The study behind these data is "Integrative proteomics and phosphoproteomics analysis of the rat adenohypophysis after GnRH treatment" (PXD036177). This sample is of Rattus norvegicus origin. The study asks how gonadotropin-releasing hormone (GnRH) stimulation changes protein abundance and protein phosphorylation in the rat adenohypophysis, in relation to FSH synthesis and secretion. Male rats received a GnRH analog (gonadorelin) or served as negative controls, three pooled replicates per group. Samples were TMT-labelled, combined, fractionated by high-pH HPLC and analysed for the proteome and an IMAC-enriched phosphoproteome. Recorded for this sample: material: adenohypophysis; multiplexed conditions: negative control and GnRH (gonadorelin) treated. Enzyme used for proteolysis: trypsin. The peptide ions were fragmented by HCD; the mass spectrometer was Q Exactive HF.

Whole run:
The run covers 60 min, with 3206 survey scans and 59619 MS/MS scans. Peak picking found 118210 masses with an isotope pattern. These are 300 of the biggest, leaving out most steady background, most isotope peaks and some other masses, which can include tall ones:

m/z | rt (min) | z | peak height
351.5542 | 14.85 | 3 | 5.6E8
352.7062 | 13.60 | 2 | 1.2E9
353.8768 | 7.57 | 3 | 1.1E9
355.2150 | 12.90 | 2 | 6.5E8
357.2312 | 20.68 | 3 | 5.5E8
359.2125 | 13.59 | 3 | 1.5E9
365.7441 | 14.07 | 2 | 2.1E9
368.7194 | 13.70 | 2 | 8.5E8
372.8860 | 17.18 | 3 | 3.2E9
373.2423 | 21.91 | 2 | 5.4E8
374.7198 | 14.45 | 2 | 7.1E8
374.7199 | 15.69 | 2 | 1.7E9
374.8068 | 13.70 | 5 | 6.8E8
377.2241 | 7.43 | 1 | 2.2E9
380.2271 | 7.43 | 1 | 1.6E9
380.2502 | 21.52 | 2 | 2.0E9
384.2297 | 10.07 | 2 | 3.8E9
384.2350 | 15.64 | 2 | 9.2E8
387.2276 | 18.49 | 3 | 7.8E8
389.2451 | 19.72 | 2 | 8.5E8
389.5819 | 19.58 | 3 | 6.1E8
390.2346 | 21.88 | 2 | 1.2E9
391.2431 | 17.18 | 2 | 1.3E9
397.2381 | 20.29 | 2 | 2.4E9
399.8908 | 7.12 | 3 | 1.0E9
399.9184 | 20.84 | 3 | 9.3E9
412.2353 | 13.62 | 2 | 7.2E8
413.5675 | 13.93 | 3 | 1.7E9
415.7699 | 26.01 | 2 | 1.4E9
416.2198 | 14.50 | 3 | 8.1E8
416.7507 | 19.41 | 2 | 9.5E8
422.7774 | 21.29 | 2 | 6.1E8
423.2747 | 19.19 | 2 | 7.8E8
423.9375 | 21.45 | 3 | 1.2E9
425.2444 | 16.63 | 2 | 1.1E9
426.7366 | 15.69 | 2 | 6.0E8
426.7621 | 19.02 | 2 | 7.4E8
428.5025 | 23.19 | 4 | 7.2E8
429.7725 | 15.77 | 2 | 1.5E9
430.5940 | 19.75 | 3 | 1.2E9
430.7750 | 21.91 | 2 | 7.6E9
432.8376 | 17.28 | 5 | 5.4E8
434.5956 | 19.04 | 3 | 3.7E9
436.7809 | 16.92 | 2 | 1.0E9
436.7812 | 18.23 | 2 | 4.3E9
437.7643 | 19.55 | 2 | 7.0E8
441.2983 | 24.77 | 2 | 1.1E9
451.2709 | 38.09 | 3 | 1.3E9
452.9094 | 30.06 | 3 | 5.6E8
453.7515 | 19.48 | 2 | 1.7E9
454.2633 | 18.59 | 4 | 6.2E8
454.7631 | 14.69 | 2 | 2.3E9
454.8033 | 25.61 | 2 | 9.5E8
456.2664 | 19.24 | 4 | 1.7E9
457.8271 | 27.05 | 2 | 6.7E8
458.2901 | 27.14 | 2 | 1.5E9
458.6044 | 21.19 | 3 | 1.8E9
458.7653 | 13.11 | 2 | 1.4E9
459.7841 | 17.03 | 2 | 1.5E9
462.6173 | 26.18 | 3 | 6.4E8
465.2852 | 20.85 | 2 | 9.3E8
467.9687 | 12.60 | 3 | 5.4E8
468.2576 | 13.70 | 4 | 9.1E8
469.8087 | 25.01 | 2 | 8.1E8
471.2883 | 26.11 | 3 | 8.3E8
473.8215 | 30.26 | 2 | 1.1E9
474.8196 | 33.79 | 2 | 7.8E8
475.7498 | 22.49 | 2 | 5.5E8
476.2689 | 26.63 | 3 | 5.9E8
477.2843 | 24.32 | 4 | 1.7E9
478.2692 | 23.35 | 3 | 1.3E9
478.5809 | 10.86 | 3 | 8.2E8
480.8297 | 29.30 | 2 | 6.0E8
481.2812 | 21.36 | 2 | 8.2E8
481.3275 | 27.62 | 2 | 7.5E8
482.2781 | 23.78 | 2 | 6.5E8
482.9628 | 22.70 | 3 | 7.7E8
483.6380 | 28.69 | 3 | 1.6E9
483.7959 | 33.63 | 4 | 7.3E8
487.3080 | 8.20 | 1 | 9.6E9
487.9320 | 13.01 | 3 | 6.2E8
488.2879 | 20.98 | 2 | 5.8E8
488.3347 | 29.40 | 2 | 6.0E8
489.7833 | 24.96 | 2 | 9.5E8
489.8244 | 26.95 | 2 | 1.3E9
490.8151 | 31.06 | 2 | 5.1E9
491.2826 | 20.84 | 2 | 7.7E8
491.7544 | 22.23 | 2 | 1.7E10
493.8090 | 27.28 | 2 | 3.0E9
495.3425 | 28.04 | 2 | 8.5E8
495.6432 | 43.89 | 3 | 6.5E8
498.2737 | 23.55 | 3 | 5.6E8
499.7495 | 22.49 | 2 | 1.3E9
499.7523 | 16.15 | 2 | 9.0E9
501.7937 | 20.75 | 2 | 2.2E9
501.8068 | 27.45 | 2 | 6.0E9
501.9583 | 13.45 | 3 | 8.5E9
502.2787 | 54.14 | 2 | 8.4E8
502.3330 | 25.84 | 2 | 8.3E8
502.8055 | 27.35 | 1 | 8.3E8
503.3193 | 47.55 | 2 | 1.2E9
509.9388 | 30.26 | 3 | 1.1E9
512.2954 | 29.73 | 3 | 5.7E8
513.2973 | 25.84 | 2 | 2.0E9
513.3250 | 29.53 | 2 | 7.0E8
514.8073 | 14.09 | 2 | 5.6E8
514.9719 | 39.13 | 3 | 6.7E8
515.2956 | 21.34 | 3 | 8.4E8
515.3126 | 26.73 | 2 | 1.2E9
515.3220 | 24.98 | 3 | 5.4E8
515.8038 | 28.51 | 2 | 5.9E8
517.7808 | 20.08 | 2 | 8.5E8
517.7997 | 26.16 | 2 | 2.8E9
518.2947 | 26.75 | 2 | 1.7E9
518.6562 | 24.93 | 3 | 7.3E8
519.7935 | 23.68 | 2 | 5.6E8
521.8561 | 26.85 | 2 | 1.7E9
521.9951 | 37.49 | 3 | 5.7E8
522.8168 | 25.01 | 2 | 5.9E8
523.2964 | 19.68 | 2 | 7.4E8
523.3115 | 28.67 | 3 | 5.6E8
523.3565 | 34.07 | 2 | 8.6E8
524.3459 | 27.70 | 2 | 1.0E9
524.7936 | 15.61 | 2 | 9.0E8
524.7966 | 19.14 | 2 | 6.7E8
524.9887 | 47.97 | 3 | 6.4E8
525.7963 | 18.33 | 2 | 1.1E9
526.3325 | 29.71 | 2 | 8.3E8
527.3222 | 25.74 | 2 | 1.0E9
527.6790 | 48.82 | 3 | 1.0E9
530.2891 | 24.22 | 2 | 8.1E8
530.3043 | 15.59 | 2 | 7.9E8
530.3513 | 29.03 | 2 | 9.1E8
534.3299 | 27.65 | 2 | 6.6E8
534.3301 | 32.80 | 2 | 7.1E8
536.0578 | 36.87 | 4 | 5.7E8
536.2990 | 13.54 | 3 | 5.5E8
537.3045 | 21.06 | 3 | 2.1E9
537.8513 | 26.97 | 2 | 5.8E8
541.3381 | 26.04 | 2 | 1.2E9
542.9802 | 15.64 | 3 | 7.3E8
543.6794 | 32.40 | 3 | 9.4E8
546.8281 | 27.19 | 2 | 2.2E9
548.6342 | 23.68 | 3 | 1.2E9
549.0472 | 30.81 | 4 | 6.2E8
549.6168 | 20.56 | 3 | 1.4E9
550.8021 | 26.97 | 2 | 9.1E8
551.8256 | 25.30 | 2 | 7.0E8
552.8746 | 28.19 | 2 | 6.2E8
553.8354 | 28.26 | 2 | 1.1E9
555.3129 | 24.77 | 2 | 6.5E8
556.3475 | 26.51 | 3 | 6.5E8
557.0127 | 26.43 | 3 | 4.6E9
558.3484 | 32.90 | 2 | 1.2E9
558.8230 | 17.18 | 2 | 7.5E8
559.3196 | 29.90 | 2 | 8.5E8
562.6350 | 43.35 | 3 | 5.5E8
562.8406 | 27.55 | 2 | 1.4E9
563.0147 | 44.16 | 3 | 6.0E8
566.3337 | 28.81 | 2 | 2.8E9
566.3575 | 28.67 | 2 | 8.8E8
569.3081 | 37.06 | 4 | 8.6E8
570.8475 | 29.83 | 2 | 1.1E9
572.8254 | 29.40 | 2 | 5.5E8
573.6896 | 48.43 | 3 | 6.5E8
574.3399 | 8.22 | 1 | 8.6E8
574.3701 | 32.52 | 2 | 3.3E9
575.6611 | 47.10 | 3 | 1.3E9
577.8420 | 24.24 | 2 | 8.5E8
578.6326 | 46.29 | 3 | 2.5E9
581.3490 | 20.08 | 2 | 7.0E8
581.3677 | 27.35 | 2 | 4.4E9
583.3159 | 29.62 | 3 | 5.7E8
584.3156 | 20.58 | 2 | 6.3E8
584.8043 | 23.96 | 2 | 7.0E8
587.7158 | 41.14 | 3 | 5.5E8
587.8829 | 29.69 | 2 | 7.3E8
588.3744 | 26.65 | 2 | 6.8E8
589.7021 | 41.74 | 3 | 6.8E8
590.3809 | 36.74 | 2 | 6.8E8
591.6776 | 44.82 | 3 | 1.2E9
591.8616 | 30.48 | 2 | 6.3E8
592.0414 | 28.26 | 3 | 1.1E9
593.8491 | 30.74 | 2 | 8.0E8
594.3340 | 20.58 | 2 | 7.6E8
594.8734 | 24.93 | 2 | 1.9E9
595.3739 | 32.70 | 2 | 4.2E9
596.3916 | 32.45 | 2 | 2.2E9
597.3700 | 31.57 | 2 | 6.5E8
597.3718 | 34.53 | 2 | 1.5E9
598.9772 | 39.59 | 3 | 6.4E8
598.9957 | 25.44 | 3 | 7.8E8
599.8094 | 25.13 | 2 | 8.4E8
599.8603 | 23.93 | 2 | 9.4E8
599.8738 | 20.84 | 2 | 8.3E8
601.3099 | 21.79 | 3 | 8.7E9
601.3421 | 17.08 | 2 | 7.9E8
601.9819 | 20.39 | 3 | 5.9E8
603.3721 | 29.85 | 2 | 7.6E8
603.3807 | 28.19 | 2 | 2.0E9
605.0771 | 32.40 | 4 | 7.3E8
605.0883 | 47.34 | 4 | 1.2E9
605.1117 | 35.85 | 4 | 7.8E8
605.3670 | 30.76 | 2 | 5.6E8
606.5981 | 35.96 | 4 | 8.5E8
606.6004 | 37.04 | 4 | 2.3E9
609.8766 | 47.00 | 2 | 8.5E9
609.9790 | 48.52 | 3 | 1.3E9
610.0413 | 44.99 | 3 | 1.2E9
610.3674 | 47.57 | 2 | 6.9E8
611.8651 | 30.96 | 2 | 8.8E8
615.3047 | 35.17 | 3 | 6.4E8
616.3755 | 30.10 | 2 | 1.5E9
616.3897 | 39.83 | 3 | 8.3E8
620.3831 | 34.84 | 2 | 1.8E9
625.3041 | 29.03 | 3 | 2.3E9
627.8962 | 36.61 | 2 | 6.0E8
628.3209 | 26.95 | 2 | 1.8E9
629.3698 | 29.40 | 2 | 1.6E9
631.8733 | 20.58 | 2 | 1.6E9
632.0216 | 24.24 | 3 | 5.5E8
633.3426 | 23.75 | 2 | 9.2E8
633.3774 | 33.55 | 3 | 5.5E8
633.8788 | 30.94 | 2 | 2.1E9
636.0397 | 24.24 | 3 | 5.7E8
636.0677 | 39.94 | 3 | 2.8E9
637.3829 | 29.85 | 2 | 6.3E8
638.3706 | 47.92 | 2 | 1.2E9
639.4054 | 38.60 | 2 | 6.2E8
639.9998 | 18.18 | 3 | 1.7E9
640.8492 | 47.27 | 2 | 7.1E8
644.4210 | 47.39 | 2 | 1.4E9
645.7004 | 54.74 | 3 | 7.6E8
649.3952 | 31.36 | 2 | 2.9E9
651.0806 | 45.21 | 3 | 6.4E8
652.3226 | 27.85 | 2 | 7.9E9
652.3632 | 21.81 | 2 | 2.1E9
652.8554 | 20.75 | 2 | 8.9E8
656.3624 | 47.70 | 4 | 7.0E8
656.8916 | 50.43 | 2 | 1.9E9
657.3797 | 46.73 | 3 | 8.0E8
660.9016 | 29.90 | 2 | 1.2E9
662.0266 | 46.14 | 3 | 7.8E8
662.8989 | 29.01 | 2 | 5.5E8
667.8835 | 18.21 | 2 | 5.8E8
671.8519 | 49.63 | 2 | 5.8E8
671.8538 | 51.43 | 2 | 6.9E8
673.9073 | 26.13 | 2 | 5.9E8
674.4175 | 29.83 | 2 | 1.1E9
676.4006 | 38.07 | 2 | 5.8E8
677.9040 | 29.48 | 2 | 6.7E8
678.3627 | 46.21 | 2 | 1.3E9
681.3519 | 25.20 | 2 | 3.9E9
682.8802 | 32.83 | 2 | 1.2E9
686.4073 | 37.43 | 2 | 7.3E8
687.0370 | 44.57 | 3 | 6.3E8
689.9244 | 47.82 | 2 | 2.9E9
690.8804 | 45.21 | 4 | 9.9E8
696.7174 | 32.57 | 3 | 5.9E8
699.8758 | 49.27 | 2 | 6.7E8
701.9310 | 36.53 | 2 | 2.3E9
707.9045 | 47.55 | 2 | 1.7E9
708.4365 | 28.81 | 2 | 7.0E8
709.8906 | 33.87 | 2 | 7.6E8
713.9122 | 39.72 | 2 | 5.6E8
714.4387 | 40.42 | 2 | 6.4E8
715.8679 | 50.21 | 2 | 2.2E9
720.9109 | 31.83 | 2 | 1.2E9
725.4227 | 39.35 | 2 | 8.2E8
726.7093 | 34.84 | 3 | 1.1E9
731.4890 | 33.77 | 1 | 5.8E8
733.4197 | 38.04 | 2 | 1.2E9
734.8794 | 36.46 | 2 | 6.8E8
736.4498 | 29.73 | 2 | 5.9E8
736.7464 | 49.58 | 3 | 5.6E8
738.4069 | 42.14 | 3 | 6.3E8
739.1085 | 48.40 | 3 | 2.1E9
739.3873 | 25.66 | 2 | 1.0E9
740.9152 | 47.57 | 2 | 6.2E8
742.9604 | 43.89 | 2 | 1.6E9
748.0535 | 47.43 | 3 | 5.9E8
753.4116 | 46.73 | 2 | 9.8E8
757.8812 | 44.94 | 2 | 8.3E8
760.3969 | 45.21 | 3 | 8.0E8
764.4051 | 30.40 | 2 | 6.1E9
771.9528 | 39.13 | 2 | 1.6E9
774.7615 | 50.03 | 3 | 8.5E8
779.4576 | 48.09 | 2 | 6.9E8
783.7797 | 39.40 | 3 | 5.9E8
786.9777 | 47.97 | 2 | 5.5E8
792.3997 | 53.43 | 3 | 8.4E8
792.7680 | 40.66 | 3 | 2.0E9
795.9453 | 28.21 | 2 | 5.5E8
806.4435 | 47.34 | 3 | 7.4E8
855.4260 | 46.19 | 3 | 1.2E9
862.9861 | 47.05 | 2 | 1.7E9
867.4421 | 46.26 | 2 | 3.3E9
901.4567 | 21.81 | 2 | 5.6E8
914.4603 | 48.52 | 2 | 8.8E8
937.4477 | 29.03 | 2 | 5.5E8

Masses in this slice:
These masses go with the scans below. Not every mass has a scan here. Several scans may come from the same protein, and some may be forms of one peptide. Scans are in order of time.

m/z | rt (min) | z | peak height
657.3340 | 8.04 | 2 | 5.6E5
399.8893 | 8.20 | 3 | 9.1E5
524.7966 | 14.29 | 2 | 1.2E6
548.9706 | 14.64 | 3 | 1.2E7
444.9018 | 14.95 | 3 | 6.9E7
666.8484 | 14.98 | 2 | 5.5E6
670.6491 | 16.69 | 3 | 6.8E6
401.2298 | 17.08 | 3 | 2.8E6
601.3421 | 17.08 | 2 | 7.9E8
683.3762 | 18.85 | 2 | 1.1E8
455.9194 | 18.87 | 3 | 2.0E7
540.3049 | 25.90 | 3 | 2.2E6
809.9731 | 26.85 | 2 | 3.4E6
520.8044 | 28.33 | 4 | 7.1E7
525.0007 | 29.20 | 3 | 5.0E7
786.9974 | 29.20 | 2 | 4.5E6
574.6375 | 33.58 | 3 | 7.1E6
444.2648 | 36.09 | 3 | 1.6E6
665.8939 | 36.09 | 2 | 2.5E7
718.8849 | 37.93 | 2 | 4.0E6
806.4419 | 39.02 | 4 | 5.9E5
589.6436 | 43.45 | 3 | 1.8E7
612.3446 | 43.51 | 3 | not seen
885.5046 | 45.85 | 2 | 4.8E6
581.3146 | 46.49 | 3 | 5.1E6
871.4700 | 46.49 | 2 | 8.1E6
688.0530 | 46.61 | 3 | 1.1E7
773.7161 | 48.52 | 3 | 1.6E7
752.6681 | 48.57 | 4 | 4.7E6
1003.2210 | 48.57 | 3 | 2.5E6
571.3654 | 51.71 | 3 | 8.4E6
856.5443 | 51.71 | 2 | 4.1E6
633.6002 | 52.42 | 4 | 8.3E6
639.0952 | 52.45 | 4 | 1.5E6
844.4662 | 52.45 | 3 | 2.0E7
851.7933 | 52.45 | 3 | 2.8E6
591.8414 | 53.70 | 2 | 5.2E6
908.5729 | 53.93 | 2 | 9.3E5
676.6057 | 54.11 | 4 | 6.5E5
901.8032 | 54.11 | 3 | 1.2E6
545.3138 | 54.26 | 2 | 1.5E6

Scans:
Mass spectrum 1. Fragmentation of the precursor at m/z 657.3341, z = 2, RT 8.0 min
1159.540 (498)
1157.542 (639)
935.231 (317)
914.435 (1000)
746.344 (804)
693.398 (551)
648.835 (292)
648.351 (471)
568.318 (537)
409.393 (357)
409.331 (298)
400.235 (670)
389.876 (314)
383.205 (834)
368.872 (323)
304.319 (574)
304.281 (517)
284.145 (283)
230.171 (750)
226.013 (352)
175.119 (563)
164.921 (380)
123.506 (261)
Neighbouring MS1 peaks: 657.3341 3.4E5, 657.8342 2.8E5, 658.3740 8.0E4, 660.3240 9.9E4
Match: (tmt)-QC(cam)NNPAPQR (90%)
Explained peaks:
175.12  y1
400.24  y3
568.32  y5
746.34  b4
914.44  b6
383.21  y3-NH3
230.17  intact tag

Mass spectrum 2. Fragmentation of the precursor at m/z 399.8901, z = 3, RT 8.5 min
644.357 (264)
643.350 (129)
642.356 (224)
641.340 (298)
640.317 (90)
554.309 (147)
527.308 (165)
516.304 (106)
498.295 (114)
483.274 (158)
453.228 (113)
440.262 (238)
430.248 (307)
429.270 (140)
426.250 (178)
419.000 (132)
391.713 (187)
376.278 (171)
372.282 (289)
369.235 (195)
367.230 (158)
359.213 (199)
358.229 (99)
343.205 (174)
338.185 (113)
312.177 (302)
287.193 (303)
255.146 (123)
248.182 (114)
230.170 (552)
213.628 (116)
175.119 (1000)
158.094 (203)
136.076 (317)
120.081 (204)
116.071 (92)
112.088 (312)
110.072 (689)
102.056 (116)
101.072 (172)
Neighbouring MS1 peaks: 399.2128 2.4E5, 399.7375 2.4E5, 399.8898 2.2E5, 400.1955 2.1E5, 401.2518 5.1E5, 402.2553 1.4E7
Match: (tmt)-QASQAGPGPR (99%)
Explained peaks:
175.12  y1
426.25  y4
213.63  y4++
483.27  y5
554.31  y6
358.23  b1
429.27  b2
516.30  b3
644.36  b4
158.09  y1-NH3
255.15  y2-NH3
498.30  b3-H2O
101.07  imm. Q
112.09  imm. R-NH3
230.17  intact tag

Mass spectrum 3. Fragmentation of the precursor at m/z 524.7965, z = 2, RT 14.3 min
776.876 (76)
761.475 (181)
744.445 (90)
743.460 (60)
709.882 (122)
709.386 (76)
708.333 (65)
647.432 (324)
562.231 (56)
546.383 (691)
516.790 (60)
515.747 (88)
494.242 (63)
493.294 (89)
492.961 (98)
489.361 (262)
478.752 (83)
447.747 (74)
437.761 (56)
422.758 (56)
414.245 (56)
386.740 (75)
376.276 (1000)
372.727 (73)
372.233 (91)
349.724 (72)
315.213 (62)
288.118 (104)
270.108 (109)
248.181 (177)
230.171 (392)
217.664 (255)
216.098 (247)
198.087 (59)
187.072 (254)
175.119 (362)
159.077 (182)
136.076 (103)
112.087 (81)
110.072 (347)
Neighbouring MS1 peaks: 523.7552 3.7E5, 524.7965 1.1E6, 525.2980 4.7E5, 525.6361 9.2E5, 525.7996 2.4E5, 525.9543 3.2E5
Match: no reliable match

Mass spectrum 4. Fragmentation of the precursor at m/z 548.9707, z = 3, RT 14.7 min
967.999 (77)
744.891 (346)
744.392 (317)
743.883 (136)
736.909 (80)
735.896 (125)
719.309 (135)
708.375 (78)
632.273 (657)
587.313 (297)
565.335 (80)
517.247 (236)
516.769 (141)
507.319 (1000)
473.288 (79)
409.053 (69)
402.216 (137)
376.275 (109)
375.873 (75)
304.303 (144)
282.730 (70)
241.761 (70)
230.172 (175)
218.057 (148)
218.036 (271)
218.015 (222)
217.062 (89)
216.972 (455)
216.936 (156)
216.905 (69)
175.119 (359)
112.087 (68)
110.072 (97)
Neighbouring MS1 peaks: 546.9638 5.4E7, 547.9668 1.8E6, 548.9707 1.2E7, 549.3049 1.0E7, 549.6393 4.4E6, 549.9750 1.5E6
Match: (tmt)-GDDDSPK(tmt)PVTR (75%)
Explained peaks:
175.12  y1
507.32  y7++
402.22  b2
517.25  b3
632.27  b4
719.31  b5
587.31  b7++
735.90  b10++
112.09  imm. R-NH3
230.17  intact tag

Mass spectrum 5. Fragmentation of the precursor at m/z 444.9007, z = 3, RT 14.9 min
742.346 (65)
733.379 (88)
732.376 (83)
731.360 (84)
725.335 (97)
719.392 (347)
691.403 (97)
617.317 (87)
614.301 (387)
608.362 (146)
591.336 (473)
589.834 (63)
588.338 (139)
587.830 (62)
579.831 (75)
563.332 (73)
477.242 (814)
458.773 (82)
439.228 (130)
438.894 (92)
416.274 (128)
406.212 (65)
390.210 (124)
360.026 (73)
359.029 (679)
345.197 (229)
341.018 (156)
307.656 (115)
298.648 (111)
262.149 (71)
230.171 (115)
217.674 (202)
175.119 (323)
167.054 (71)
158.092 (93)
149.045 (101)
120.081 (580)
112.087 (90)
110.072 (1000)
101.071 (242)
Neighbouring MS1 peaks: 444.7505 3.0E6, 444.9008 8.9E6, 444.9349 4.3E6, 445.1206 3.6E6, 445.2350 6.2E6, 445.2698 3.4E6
Match: (tmt)-DVFQHSQSR (99%)
Explained peaks:
175.12  y1
262.15  y2
390.21  y3
477.24  y4
614.30  y5
307.66  y5++
345.20  b1
591.34  b3
719.39  b4
158.09  y1-NH3
298.65  y5-H2O++
725.34  y6-NH3
416.27  a2
438.89  precursor-H2O+++
439.23  precursor-NH3+++
101.07  imm. Q
110.07  imm. H
112.09  imm. R-NH3
120.08  imm. F
230.17  intact tag

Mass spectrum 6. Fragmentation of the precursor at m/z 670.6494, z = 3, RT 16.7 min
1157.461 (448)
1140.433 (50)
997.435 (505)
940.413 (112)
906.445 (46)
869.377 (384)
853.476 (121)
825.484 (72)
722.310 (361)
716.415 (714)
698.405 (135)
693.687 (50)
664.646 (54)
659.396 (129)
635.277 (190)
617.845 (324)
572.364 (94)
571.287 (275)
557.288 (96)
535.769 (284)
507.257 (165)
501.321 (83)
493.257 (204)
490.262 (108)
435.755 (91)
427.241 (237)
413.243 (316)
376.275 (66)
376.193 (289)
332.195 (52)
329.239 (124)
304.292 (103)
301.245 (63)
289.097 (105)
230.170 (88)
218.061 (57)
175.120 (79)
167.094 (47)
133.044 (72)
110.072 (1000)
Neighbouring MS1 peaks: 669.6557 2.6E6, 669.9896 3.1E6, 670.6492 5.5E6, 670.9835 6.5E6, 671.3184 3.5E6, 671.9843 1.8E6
Match: (tmt)-VTAASGHC(cam)GAFSGSDSNR (99%)
Explained peaks:
175.12  y1
376.19  y3
635.28  y6
722.31  y7
869.38  y8
940.41  y9
997.44  y10
1157.46  y11
329.24  b1
501.32  b3
572.36  b4
659.40  b5
716.42  b6
853.48  b7
427.24  b7++
507.26  b8++
535.77  b9++
571.29  b10++
1140.43  y11-NH3
698.41  b6-H2O
301.25  a1
825.48  a7
664.65  precursor-H2O+++
218.06  int(C(cam)G)
289.10  int(C(cam)GA)
110.07  imm. H
133.04  imm. C(cam)
230.17  intact tag

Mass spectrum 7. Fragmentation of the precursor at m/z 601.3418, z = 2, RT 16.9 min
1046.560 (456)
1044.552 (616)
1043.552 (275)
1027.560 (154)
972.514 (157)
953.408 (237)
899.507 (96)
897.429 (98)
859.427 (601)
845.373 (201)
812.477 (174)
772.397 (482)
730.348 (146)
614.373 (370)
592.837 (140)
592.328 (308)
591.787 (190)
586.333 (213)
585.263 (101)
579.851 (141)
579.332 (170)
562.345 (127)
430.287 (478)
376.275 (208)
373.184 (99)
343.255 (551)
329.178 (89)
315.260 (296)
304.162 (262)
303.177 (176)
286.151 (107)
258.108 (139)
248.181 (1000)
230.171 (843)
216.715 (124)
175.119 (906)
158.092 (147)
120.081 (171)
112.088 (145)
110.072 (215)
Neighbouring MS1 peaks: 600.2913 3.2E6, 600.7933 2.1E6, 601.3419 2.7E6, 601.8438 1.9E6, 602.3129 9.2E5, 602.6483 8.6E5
Match: (tmt)-LSPSPTSQR (99%)
Explained peaks:
175.12  y1
303.18  y2
772.40  y7
859.43  y8
343.26  b1
430.29  b2
614.37  b4
812.48  b6
899.51  b7
1027.56  b8
158.09  y1-NH3
286.15  y2-NH3
373.18  y3-NH3
315.26  a1
112.09  imm. R-NH3
230.17  intact tag

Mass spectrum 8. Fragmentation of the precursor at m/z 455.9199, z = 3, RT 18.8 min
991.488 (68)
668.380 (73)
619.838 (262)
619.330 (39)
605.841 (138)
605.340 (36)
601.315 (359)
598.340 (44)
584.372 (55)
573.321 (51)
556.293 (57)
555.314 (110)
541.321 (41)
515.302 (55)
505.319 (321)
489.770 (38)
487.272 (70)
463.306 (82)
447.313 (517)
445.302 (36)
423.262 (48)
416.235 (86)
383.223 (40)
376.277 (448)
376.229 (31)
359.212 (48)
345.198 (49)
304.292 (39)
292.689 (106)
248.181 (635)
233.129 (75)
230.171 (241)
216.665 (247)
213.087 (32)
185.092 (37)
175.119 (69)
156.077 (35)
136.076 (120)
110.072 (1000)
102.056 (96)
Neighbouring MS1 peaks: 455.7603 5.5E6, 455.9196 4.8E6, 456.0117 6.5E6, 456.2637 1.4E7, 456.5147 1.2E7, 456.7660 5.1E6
Match: (tmt)-EQNPYEK(tmt) (99%)
Explained peaks:
376.28  y1
505.32  y2
668.38  y3
383.22  y4++
359.21  b1
487.27  b2
601.32  b3
573.32  a3
102.06  imm. E
136.08  imm. Y
230.17  intact tag

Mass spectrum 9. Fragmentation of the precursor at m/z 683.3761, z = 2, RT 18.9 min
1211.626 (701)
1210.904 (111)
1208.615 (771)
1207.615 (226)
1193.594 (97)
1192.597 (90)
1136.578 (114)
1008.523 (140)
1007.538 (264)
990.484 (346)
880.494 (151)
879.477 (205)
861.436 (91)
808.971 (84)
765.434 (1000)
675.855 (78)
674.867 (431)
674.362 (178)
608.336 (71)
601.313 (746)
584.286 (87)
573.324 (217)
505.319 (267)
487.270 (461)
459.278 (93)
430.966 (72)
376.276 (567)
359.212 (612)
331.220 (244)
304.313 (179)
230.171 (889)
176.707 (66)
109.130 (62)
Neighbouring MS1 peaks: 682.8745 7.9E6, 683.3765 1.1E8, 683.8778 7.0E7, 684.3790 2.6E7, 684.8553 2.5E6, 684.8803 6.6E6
The same neutral mass as scan 8, in a different charge state and at about the same time. The peaks in common include scan 8's b1, b2, b3, y1 and y2.
Match: (tmt)-EQNPYEK(tmt) (95%)
Explained peaks:
376.28  y1
505.32  y2
765.43  y4
879.48  y5
1007.54  y6
359.21  b1
487.27  b2
601.31  b3
861.44  b5
990.48  b6
584.29  b3-NH3
331.22  a1
459.28  a2
573.32  a3
674.36  precursor-H2O++
674.87  precursor-NH3++
230.17  intact tag

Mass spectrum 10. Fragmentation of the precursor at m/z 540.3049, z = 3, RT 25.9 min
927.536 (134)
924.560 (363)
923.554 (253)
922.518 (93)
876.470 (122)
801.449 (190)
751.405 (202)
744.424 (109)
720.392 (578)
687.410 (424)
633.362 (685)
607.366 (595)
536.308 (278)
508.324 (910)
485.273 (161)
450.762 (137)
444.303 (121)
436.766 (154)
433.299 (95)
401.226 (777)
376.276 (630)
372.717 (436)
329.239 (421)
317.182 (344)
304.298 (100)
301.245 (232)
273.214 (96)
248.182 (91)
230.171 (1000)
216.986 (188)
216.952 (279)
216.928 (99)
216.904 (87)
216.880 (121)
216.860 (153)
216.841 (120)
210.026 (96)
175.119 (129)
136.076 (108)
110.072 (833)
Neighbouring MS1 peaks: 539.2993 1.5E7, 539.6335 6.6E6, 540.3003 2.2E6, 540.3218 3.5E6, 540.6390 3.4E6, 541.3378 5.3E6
Match: (tmt)-VPGGFMGARWRR (35%)
Explained peaks:
175.12  y1
744.42  y5
372.72  y5++
801.45  y6
401.23  y6++
329.24  b1
687.41  b5
301.25  a1

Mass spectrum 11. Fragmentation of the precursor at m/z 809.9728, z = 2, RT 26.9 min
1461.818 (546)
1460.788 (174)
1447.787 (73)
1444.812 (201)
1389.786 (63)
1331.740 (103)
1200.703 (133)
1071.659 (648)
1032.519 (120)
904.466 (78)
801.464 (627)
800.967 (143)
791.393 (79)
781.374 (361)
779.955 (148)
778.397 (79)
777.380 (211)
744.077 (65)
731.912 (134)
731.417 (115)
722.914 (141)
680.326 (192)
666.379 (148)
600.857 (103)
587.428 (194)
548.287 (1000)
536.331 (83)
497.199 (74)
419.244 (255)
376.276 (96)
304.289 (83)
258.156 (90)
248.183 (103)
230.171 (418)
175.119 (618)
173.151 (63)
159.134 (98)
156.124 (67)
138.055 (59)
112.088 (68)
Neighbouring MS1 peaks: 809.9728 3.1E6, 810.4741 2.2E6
Match: (tmt)-K(tmt)QLQDEMLR (99%)
Explained peaks:
175.12  y1
419.24  y3
548.29  y4
904.47  y7
1032.52  y8
587.43  b1
1071.66  b5
536.33  b5++
1200.70  b6
600.86  b6++
1331.74  b7
666.38  b7++
1444.81  b8
722.91  b8++
800.97  precursor-H2O++
801.46  precursor-NH3++
112.09  imm. R-NH3
230.17  intact tag

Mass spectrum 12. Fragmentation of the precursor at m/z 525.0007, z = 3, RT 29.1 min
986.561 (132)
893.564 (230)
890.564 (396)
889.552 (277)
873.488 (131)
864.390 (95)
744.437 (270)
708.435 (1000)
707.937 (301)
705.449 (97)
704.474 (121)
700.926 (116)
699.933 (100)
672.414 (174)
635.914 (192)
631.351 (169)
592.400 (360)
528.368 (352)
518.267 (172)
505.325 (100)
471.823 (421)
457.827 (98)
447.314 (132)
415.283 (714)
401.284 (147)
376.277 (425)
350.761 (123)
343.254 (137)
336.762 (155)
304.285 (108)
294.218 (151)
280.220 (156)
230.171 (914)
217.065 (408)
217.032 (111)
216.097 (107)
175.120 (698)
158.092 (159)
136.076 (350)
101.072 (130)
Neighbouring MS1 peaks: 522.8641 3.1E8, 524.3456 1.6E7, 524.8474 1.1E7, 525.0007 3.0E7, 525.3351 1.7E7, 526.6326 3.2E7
Match: (tmt)-K(tmt)LEIIQSQR (99%)
Explained peaks:
175.12  y1
518.27  y4
631.35  y5
744.44  y6
873.49  y7
986.56  y8
294.22  b1++
350.76  b2++
415.28  b3++
471.82  b4++
528.37  b5++
592.40  b6++
635.91  b7++
699.93  b8++
158.09  y1-NH3
101.07  imm. Q
230.17  intact tag

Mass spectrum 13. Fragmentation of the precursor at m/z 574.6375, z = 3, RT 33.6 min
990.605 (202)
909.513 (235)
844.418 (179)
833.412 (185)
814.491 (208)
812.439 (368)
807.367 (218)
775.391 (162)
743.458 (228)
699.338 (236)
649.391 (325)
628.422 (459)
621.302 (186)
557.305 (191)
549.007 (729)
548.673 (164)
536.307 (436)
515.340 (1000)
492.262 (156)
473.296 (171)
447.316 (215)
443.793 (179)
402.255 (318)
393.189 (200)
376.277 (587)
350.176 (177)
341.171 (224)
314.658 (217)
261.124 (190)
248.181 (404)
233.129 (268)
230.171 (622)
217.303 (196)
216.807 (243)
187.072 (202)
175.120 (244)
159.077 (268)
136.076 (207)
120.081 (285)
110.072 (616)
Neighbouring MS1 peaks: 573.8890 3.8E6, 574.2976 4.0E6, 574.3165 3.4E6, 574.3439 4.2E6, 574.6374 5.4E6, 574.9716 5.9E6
Match: (tmt)-TALIN(deam)ATGEEVAM(ox)R (99%)
Explained peaks:
175.12  y1
393.19  y3
492.26  y4
621.30  y5
807.37  y7
402.26  b2
515.34  b3
628.42  b4
743.46  b5
814.49  b6
557.31  y5-CH4SO
844.42  y8-CH4SO
230.17  intact tag

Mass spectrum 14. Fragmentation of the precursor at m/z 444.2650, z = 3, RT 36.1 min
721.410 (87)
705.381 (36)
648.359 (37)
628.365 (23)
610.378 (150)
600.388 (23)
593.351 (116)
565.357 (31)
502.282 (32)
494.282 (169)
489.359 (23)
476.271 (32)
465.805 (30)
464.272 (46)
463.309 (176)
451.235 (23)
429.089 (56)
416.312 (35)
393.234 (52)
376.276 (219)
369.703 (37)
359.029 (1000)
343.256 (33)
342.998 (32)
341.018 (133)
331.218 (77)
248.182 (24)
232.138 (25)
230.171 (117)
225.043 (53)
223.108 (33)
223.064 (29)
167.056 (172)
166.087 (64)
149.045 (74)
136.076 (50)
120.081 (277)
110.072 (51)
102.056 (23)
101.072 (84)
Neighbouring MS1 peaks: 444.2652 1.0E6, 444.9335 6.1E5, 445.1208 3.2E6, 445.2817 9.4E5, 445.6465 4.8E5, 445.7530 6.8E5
Match: (tmt)-YTVQFSK(tmt) (90%)
Explained peaks:
376.28  y1
463.31  y2
610.38  y3
393.23  b1
494.28  b2
593.35  b3
721.41  b4
476.27  b2-H2O
565.36  a3
101.07  imm. Q
120.08  imm. F
136.08  imm. Y
230.17  intact tag

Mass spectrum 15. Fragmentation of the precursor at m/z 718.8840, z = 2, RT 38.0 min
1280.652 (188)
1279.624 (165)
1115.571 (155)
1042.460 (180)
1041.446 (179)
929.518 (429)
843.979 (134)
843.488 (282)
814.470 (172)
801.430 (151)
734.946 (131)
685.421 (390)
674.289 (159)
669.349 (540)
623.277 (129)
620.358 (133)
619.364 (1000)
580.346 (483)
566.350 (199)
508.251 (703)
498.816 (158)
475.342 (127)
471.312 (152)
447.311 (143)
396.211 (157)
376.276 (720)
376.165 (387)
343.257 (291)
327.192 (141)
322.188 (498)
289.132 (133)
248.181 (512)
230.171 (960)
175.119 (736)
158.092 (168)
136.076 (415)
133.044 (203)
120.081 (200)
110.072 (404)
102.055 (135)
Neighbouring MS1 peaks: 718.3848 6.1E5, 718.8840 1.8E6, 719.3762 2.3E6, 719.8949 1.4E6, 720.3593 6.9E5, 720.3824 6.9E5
Match: (tmt)-LQITEN(deam)GEFR (99%)
Explained peaks:
175.12  y1
322.19  y2
508.25  y4
623.28  y5
343.26  b1
471.31  b2
929.52  b6
1115.57  b8
158.09  y1-NH3
102.06  imm. E
120.08  imm. F
230.17  intact tag

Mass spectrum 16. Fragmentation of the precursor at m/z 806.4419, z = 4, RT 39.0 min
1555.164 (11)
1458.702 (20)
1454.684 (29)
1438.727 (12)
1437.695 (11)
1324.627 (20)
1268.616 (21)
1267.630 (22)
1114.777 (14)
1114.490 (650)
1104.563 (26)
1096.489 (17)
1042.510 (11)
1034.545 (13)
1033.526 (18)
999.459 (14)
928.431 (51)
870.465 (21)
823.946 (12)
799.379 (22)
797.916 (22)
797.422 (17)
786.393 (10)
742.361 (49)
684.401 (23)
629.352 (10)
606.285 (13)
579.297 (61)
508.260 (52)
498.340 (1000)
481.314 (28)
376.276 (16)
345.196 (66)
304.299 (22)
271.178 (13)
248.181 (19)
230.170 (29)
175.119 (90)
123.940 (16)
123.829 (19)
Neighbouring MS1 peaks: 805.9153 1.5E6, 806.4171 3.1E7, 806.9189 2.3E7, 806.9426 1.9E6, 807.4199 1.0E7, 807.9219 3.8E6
Match: no reliable match
Some peaks fit a peptide that may have been co-isolated: (tmt)-DYAYGEADPLIR, 2+, precursor 806.42. Ions: y1 175.12, y4 498.34, b2 508.26, b3 579.30, y6 684.40, b4 742.36, b5 799.38, y8 870.47, b6 928.43, b7 999.46, y9 1033.53, y10 1104.56, b8 1114.49, y11 1267.63, b10 1324.63

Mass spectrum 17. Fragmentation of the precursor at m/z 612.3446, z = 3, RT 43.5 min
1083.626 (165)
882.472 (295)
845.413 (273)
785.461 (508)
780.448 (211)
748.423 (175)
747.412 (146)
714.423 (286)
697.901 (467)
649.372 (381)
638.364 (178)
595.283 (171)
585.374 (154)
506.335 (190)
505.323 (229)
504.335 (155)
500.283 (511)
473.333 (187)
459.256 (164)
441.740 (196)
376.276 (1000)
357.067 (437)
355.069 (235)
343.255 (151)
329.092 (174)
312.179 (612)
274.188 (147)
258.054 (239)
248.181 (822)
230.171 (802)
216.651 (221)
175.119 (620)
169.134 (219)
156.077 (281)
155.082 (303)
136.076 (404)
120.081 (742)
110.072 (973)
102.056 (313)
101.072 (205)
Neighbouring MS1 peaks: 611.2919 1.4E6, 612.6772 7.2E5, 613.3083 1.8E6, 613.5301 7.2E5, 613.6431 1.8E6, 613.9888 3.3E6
Match: (tmt)-IIEEAPAPGIDPEVR (99%)
Explained peaks:
175.12  y1
274.19  y2
500.28  y4
882.47  y8
441.74  y8++
343.26  b1
585.37  b3
714.42  b4
785.46  b5
102.06  imm. E
230.17  intact tag

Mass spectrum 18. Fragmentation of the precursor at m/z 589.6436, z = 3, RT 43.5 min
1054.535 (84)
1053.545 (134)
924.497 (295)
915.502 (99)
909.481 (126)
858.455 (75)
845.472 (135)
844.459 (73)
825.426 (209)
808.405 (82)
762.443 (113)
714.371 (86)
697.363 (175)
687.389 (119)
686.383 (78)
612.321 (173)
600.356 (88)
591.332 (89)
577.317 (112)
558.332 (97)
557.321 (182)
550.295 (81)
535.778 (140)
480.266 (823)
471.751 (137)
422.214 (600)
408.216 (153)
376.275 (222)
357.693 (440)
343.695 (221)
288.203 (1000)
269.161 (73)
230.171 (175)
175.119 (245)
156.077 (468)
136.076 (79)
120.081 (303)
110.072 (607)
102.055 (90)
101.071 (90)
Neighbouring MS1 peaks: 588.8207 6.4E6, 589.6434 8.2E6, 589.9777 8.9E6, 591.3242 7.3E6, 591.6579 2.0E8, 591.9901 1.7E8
Match: (tmt)-SYPHEVQFFDLR (99%)
Explained peaks:
175.12  y1
288.20  y2
550.30  y4
697.36  y5
825.43  y6
924.50  y7
1053.55  y8
480.27  b2
577.32  b3
714.37  b4
357.69  b4++
422.21  b5++
471.75  b6++
535.78  b7++
808.41  y6-NH3
686.38  a4
101.07  imm. Q
102.06  imm. E
110.07  imm. H
120.08  imm. F
136.08  imm. Y
230.17  intact tag

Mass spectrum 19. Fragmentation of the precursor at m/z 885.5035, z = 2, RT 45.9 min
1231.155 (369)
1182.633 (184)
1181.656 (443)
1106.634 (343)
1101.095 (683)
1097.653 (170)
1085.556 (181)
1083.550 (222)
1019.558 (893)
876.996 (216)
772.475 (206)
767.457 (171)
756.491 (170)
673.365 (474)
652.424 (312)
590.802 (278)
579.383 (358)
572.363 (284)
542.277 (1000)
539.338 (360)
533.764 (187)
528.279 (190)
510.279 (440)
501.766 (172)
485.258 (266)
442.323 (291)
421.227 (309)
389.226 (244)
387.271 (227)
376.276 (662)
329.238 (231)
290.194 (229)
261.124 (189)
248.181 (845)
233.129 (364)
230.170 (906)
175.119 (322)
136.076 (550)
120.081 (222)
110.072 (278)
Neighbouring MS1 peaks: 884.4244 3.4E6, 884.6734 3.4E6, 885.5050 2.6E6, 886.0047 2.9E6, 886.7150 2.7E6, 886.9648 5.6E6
Match: (tmt)-TLQISPLDNGDLVR (90%)
Explained peaks:
175.12  y1
387.27  y3
673.37  y6
1085.56  y10
572.36  b3
772.48  b5
1097.65  b8
877.00  precursor-NH3++
230.17  intact tag

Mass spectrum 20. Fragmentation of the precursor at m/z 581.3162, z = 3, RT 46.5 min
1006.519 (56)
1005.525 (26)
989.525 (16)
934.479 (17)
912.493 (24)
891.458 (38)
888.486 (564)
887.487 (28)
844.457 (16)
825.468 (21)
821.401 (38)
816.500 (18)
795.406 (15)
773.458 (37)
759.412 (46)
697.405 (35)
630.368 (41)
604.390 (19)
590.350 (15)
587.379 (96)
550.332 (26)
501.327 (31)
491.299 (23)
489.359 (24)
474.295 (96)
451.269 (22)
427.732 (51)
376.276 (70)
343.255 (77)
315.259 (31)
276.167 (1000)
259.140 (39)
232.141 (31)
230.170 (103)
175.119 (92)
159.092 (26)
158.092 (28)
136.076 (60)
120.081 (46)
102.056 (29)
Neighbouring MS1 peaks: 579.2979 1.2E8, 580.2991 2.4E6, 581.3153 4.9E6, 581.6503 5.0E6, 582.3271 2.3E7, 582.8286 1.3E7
Match: (tmt)-TGIEEASGAFVYLR (99%)
Explained peaks:
175.12  y1
451.27  y3
550.33  y4
697.41  y5
825.47  y7
912.49  y8
501.33  b3
630.37  b4
759.41  b5
158.09  y1-NH3
102.06  imm. E
120.08  imm. F
136.08  imm. Y
230.17  intact tag

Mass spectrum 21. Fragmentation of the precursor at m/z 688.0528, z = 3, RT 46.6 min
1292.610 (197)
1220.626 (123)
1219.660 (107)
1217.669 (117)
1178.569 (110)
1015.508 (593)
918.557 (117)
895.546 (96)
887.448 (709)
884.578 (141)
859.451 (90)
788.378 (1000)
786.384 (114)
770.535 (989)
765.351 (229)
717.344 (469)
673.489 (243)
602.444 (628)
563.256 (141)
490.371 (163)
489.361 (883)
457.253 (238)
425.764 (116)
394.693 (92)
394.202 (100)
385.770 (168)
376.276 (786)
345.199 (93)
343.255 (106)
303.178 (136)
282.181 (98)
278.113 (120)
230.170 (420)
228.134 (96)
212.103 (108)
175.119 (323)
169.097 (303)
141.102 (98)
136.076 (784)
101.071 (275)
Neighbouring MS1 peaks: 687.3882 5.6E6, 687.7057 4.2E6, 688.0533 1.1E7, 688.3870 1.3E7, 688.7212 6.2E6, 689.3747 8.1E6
Match: (tmt)-EWGDAVQYNPAIIK(tmt) (99%)
Explained peaks:
376.28  y1
489.36  y2
602.44  y3
673.49  y4
770.54  y5
385.77  y5++
884.58  y6
717.34  b4
788.38  b5
887.45  b6
1015.51  b7
1178.57  b8
1292.61  b9
859.45  a6
141.10  int(PA-CO)
169.10  int(PA)
212.10  int(NP)
228.13  int(VQ)
278.11  int(YN)
282.18  int(PAI)
101.07  imm. Q
136.08  imm. Y
230.17  intact tag

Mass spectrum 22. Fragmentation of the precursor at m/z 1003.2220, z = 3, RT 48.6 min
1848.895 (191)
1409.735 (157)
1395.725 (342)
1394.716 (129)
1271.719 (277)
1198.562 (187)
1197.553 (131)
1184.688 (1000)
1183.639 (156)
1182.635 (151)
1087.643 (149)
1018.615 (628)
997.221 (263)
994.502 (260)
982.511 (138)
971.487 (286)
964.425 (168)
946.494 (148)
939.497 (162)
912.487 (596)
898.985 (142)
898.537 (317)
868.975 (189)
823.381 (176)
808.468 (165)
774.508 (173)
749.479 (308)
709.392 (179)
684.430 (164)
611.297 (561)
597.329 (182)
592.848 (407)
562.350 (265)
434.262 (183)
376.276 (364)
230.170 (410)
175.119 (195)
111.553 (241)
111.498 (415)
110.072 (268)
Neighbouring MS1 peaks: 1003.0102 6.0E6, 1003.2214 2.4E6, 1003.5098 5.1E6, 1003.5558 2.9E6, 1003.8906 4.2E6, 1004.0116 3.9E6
Match: (tmt)-AGQVVTIWASGAGATHSPPTDLVWK(tmt) (90%)
Explained peaks:
376.28  y1
562.35  y2
774.51  y4
1087.64  y7
1184.69  y8
592.85  y8++
1271.72  y9
684.43  b5
868.98  b16++
912.49  b17++
997.22  precursor-H2O+++
110.07  imm. H
230.17  intact tag

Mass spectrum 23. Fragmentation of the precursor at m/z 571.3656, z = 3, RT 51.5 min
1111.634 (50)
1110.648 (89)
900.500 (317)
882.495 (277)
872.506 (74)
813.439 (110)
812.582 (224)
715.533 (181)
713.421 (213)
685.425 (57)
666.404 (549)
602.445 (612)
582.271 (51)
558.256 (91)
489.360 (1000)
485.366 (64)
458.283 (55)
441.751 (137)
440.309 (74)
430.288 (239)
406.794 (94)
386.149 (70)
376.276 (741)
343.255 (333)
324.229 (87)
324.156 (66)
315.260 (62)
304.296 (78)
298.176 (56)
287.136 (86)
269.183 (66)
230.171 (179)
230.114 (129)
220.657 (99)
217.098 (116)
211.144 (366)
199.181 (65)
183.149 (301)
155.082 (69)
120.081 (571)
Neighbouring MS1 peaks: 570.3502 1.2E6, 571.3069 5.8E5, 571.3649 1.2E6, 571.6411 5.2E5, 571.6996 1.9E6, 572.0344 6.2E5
Match: (tmt)-LPPEFSPLIIK(tmt) (99%)
Explained peaks:
376.28  y1
489.36  y2
602.45  y3
715.53  y4
812.58  y5
406.79  y5++
685.43  y10++
343.26  b1
440.31  b2
666.40  b4
900.50  b6
1110.65  b8
882.50  b6-H2O
315.26  a1
872.51  a6
183.15  int(PL-CO)
211.14  int(PL)
298.18  int(SPL)
324.16  int(PPE)
324.23  int(PLI)
558.26  int(PPEFS)
120.08  imm. F
230.17  intact tag

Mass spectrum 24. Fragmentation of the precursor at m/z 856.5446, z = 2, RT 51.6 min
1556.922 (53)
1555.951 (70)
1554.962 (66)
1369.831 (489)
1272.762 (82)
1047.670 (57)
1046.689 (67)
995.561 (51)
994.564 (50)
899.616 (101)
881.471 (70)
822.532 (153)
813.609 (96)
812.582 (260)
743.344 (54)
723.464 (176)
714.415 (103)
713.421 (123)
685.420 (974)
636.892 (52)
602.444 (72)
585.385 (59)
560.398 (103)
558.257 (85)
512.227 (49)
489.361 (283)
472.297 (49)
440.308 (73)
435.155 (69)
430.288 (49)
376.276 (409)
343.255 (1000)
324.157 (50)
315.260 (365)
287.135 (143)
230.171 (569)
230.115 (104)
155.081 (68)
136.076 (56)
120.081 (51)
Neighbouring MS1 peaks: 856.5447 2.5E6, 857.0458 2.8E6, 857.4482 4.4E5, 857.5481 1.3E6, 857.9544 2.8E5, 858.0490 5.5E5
Same neutral mass as scan 23, at another charge and at about the same time. Shared peaks include scan 23's b1, b2, y1, y2, y3, y5 and y10++.
Match: (tmt)-LPPEFSPLIIK(tmt) (99%)
Explained peaks:
376.28  y1
489.36  y2
602.44  y3
812.58  y5
899.62  y6
1046.69  y7
636.89  y9++
1369.83  y10
685.42  y10++
343.26  b1
440.31  b2
315.26  a1
324.16  int(PPE)
558.26  int(PPEFS)
120.08  imm. F
230.17  intact tag

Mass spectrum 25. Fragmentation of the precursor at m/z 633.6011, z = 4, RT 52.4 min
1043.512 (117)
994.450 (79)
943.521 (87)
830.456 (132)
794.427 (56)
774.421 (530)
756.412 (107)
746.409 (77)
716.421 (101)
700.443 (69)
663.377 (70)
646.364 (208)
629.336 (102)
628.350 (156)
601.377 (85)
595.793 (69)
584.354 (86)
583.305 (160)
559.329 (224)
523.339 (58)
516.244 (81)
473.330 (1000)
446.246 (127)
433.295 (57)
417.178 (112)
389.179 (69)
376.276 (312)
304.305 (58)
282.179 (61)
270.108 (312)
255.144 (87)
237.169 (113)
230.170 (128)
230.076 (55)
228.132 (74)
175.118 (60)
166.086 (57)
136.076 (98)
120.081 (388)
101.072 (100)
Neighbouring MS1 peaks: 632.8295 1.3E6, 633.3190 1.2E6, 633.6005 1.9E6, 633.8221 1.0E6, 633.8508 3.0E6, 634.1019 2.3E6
Match: (tmt)-ESLSQPGDFVLSVLNDQPK(tmt) (99%)
Explained peaks:
376.28  y1
473.33  y2
237.17  y2++
716.42  y4
830.46  y5
943.52  y15++
446.25  b2
559.33  b3
646.36  b4
774.42  b5
1043.51  b8
584.35  y3-NH3
628.35  b4-H2O
756.41  b5-H2O
629.34  precursor-NH3++++
230.08  int(ND)
270.11  int(PGD)
417.18  int(PGDF)
516.24  int(PGDFV)
101.07  imm. Q
120.08  imm. F
230.17  intact tag

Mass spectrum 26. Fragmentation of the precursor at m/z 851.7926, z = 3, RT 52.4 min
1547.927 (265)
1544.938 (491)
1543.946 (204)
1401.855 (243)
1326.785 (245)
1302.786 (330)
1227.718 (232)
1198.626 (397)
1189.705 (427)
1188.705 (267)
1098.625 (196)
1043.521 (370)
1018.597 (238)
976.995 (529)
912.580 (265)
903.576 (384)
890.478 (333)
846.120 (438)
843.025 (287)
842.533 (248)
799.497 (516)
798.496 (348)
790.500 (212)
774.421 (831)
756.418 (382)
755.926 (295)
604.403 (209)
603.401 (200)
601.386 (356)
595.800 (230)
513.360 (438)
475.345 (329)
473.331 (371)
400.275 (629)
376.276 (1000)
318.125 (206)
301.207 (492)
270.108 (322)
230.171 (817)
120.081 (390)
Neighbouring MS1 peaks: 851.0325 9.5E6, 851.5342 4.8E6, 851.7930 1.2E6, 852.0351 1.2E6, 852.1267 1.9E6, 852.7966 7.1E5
Match: (tmt)-ESLSQPGDFVLSVLNDQPK(tmt), carrying a sodium ion in place of a proton (+21.982 Da) at an undetermined site (40%)
Explained peaks:
376.28  y1
473.33  y2
601.39  y3
755.93  y11++
890.48  y14++
774.42  b5
1043.52  b8
846.12  precursor-NH3+++
270.11  int(PGD)
120.08  imm. F
230.17  intact tag

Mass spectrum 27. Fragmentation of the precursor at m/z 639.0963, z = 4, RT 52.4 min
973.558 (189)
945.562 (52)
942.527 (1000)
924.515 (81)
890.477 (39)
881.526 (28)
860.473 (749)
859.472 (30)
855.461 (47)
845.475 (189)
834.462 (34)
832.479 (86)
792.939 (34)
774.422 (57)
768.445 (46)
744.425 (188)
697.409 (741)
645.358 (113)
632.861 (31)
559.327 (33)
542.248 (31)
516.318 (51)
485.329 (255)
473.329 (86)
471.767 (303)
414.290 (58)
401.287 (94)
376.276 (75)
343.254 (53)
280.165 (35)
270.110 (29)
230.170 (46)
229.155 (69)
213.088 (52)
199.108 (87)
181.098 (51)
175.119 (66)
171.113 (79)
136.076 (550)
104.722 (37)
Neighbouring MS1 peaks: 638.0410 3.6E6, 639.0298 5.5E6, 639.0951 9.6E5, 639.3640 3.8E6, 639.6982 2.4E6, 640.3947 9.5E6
Match: (tmt)-ESLSQPGDFVLSVLNDQPK(tmt) with a sodium ion in place of a proton (+21.982 Da); the site is not settled (40%)
Explained peaks:
376.28  y1
473.33  y2
632.86  y9++
890.48  y14++
559.33  b3
774.42  b5
230.17  intact tag

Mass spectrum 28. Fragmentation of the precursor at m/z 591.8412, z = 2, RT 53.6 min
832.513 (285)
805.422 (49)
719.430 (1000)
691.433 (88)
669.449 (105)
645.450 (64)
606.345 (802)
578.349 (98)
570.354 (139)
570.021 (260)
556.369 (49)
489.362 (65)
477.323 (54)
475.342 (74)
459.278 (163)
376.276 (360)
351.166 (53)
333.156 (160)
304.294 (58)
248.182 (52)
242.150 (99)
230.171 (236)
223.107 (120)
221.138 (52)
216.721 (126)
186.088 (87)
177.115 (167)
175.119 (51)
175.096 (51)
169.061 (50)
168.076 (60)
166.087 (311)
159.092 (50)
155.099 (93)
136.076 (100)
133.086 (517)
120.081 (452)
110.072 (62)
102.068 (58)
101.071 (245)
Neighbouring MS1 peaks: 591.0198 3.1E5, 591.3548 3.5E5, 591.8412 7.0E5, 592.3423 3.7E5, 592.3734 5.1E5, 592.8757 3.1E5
Match: (tmt)-TGAFLLQGF (99%)
Explained peaks:
166.09  y1
223.11  y2
351.17  y3
459.28  b3
606.35  b4
719.43  b5
832.51  b6
333.16  y3-H2O
578.35  a4
691.43  a5
186.09  int(QG)
242.15  int(LQ)
101.07  imm. Q
120.08  imm. F
230.17  intact tag

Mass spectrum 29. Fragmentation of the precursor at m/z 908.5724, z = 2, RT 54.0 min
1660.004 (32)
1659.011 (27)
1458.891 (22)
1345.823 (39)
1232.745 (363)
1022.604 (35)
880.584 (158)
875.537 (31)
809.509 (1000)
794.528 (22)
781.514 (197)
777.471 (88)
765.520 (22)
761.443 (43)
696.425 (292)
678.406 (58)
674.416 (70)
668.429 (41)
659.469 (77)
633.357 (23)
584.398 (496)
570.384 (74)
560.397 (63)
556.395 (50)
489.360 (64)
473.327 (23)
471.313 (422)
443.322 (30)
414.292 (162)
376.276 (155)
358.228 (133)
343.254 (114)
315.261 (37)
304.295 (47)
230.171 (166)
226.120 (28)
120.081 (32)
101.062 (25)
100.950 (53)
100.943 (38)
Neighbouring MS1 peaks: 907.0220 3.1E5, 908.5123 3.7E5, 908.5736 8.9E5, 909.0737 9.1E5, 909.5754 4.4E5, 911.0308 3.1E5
Match: (tmt)-QLIPIFTDVALK(tmt) (99%)
Explained peaks:
376.28  y1
489.36  y2
560.40  y3
659.47  y4
875.54  y6
1022.60  y7
1232.75  y9
1345.82  y10
358.23  b1
471.31  b2
584.40  b3
794.53  b5
443.32  a2
556.40  a3
120.08  imm. F
230.17  intact tag

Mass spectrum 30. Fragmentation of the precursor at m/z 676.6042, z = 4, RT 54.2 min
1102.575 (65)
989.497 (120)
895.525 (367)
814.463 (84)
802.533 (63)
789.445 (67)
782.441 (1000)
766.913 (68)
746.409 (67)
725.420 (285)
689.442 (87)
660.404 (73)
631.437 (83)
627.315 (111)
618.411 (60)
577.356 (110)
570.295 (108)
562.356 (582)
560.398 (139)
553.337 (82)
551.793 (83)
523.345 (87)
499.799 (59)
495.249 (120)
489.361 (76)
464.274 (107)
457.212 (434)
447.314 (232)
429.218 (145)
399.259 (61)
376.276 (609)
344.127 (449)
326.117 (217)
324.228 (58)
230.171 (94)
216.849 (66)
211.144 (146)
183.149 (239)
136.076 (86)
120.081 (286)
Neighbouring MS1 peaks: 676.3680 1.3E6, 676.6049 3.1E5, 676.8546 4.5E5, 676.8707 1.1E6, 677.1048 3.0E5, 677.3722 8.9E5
Match: (tmt)-YTVGGSETFDSLTDLVEHFK(tmt) (90%)
Explained peaks:
376.28  y1
523.35  y2
660.40  y3
789.45  y4
766.91  y11++
120.08  imm. F
136.08  imm. Y
230.17  intact tag

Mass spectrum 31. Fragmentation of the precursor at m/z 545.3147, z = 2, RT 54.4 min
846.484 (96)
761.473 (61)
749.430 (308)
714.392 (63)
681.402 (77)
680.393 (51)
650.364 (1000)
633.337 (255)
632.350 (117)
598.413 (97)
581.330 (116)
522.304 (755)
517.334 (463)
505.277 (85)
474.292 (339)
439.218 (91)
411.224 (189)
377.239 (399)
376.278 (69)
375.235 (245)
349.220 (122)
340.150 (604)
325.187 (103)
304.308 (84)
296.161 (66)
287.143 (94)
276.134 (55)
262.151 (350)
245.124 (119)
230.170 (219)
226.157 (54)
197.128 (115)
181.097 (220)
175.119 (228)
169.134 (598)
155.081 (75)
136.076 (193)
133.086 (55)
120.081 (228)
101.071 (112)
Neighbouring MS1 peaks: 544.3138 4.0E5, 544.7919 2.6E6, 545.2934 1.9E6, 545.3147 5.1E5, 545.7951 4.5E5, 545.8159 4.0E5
Match: unknown

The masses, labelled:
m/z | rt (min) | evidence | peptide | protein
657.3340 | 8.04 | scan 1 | (tmt)-QC(cam)NNPAPQR | C8b
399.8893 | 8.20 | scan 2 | (tmt)-QASQAGPGPR | Syn1
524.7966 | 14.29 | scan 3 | unassigned | -
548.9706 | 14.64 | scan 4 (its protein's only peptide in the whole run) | (tmt)-GDDDSPK(tmt)PVTR (uncertain) | Gpalpp1, if the peptide is right (rests on one peptide)
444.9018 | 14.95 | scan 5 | (tmt)-DVFQHSQSR | Fam120a
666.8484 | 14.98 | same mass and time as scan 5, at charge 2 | (tmt)-DVFQHSQSR | Fam120a
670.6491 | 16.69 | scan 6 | (tmt)-VTAASGHC(cam)GAFSGSDSNR | Fam120a
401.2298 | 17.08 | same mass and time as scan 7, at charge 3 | (tmt)-LSPSPTSQR | Lmna
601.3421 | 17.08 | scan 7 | (tmt)-LSPSPTSQR | Lmna
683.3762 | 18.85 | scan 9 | (tmt)-EQNPYEK(tmt) | Pttg1ip
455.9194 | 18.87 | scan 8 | (tmt)-EQNPYEK(tmt) | Pttg1ip
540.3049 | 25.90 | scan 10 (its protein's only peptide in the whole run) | (tmt)-VPGGFMGARWRR (only a guess) | Cnksr1, if the peptide is right (rests on one peptide)
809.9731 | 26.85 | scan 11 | (tmt)-K(tmt)QLQDEMLR | Lmna
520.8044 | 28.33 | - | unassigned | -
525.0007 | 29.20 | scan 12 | (tmt)-K(tmt)LEIIQSQR | Ptpn6
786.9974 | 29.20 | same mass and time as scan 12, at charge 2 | (tmt)-K(tmt)LEIIQSQR | Ptpn6
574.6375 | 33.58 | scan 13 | (tmt)-TALIN(deam)ATGEEVAM(ox)R | Lmna
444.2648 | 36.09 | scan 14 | (tmt)-YTVQFSK(tmt) | Ccar1
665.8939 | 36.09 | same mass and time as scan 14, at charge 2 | (tmt)-YTVQFSK(tmt) | Ccar1
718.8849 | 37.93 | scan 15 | (tmt)-LQITEN(deam)GEFR | Dab2ip (or a close relative)
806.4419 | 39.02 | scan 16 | unassigned | -
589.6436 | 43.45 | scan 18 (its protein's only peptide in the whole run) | (tmt)-SYPHEVQFFDLR | Ric8a (rests on one peptide)
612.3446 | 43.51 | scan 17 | (tmt)-IIEEAPAPGIDPEVR | Mccc1
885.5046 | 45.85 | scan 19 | (tmt)-TLQISPLDNGDLVR | Ptpn6
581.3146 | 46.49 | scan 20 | (tmt)-TGIEEASGAFVYLR | Ptpn6
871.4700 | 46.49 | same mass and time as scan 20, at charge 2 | (tmt)-TGIEEASGAFVYLR | Ptpn6
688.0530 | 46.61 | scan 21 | (tmt)-EWGDAVQYNPAIIK(tmt) | C8b
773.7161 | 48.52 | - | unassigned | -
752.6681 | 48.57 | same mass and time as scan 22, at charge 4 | (tmt)-AGQVVTIWASGAGATHSPPTDLVWK(tmt) | Lmna
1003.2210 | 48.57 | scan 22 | (tmt)-AGQVVTIWASGAGATHSPPTDLVWK(tmt) | Lmna
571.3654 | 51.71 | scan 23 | (tmt)-LPPEFSPLIIK(tmt) | Fam120a
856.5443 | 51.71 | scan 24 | (tmt)-LPPEFSPLIIK(tmt) | Fam120a
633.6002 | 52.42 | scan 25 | (tmt)-ESLSQPGDFVLSVLNDQPK(tmt) | Ptpn6
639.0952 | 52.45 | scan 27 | (tmt)-ESLSQPGDFVLSVLNDQPK(tmt) and a sodium ion in place of a proton (+21.982 Da), position not fixed by the fragments (only a guess) | Ptpn6, if the peptide is right
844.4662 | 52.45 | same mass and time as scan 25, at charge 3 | (tmt)-ESLSQPGDFVLSVLNDQPK(tmt) | Ptpn6
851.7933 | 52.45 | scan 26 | (tmt)-ESLSQPGDFVLSVLNDQPK(tmt) and a sodium ion in place of a proton (+21.982 Da), position not fixed by the fragments (only a guess) | Ptpn6, if the peptide is right
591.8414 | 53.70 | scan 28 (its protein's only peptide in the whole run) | (tmt)-TGAFLLQGF | Bax (rests on one peptide)
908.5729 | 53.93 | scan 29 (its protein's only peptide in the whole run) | (tmt)-QLIPIFTDVALK(tmt) | Gtf3c4 (rests on one peptide)
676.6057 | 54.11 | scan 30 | (tmt)-YTVGGSETFDSLTDLVEHFK(tmt) | Ptpn6
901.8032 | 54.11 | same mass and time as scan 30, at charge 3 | (tmt)-YTVGGSETFDSLTDLVEHFK(tmt) | Ptpn6
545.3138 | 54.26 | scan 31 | unassigned | -

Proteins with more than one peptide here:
- Scans 1 and 21: 2 peptides of Complement component C8 beta chain (C8b, P55314). These scans cover residues 450-463 and 566-574 of its 589 residues.
- Scans 5, 6, 23 and 24: 3 peptides of Family with sequence similarity 120 member A (Fam120a, D4AB03). These scans cover residues 305-313, 631-641 and 910-927 of its 1116 residues.
- Scans 7, 11, 13 and 22: 4 peptides of Prelamin-A/C (Lmna, P48679). These scans cover residues 181-189, 389-397, 491-515 and 528-541 of its 665 residues.
- Scans 12, 19, 20, 25 and 30: 5 peptides of Tyrosine-protein phosphatase non-receptor type 6 (Ptpn6, P81718). These scans cover residues 139-157, 178-197, 199-212, 396-409 and 524-532 of its 613 residues. Scans 26 and 27 may belong here too.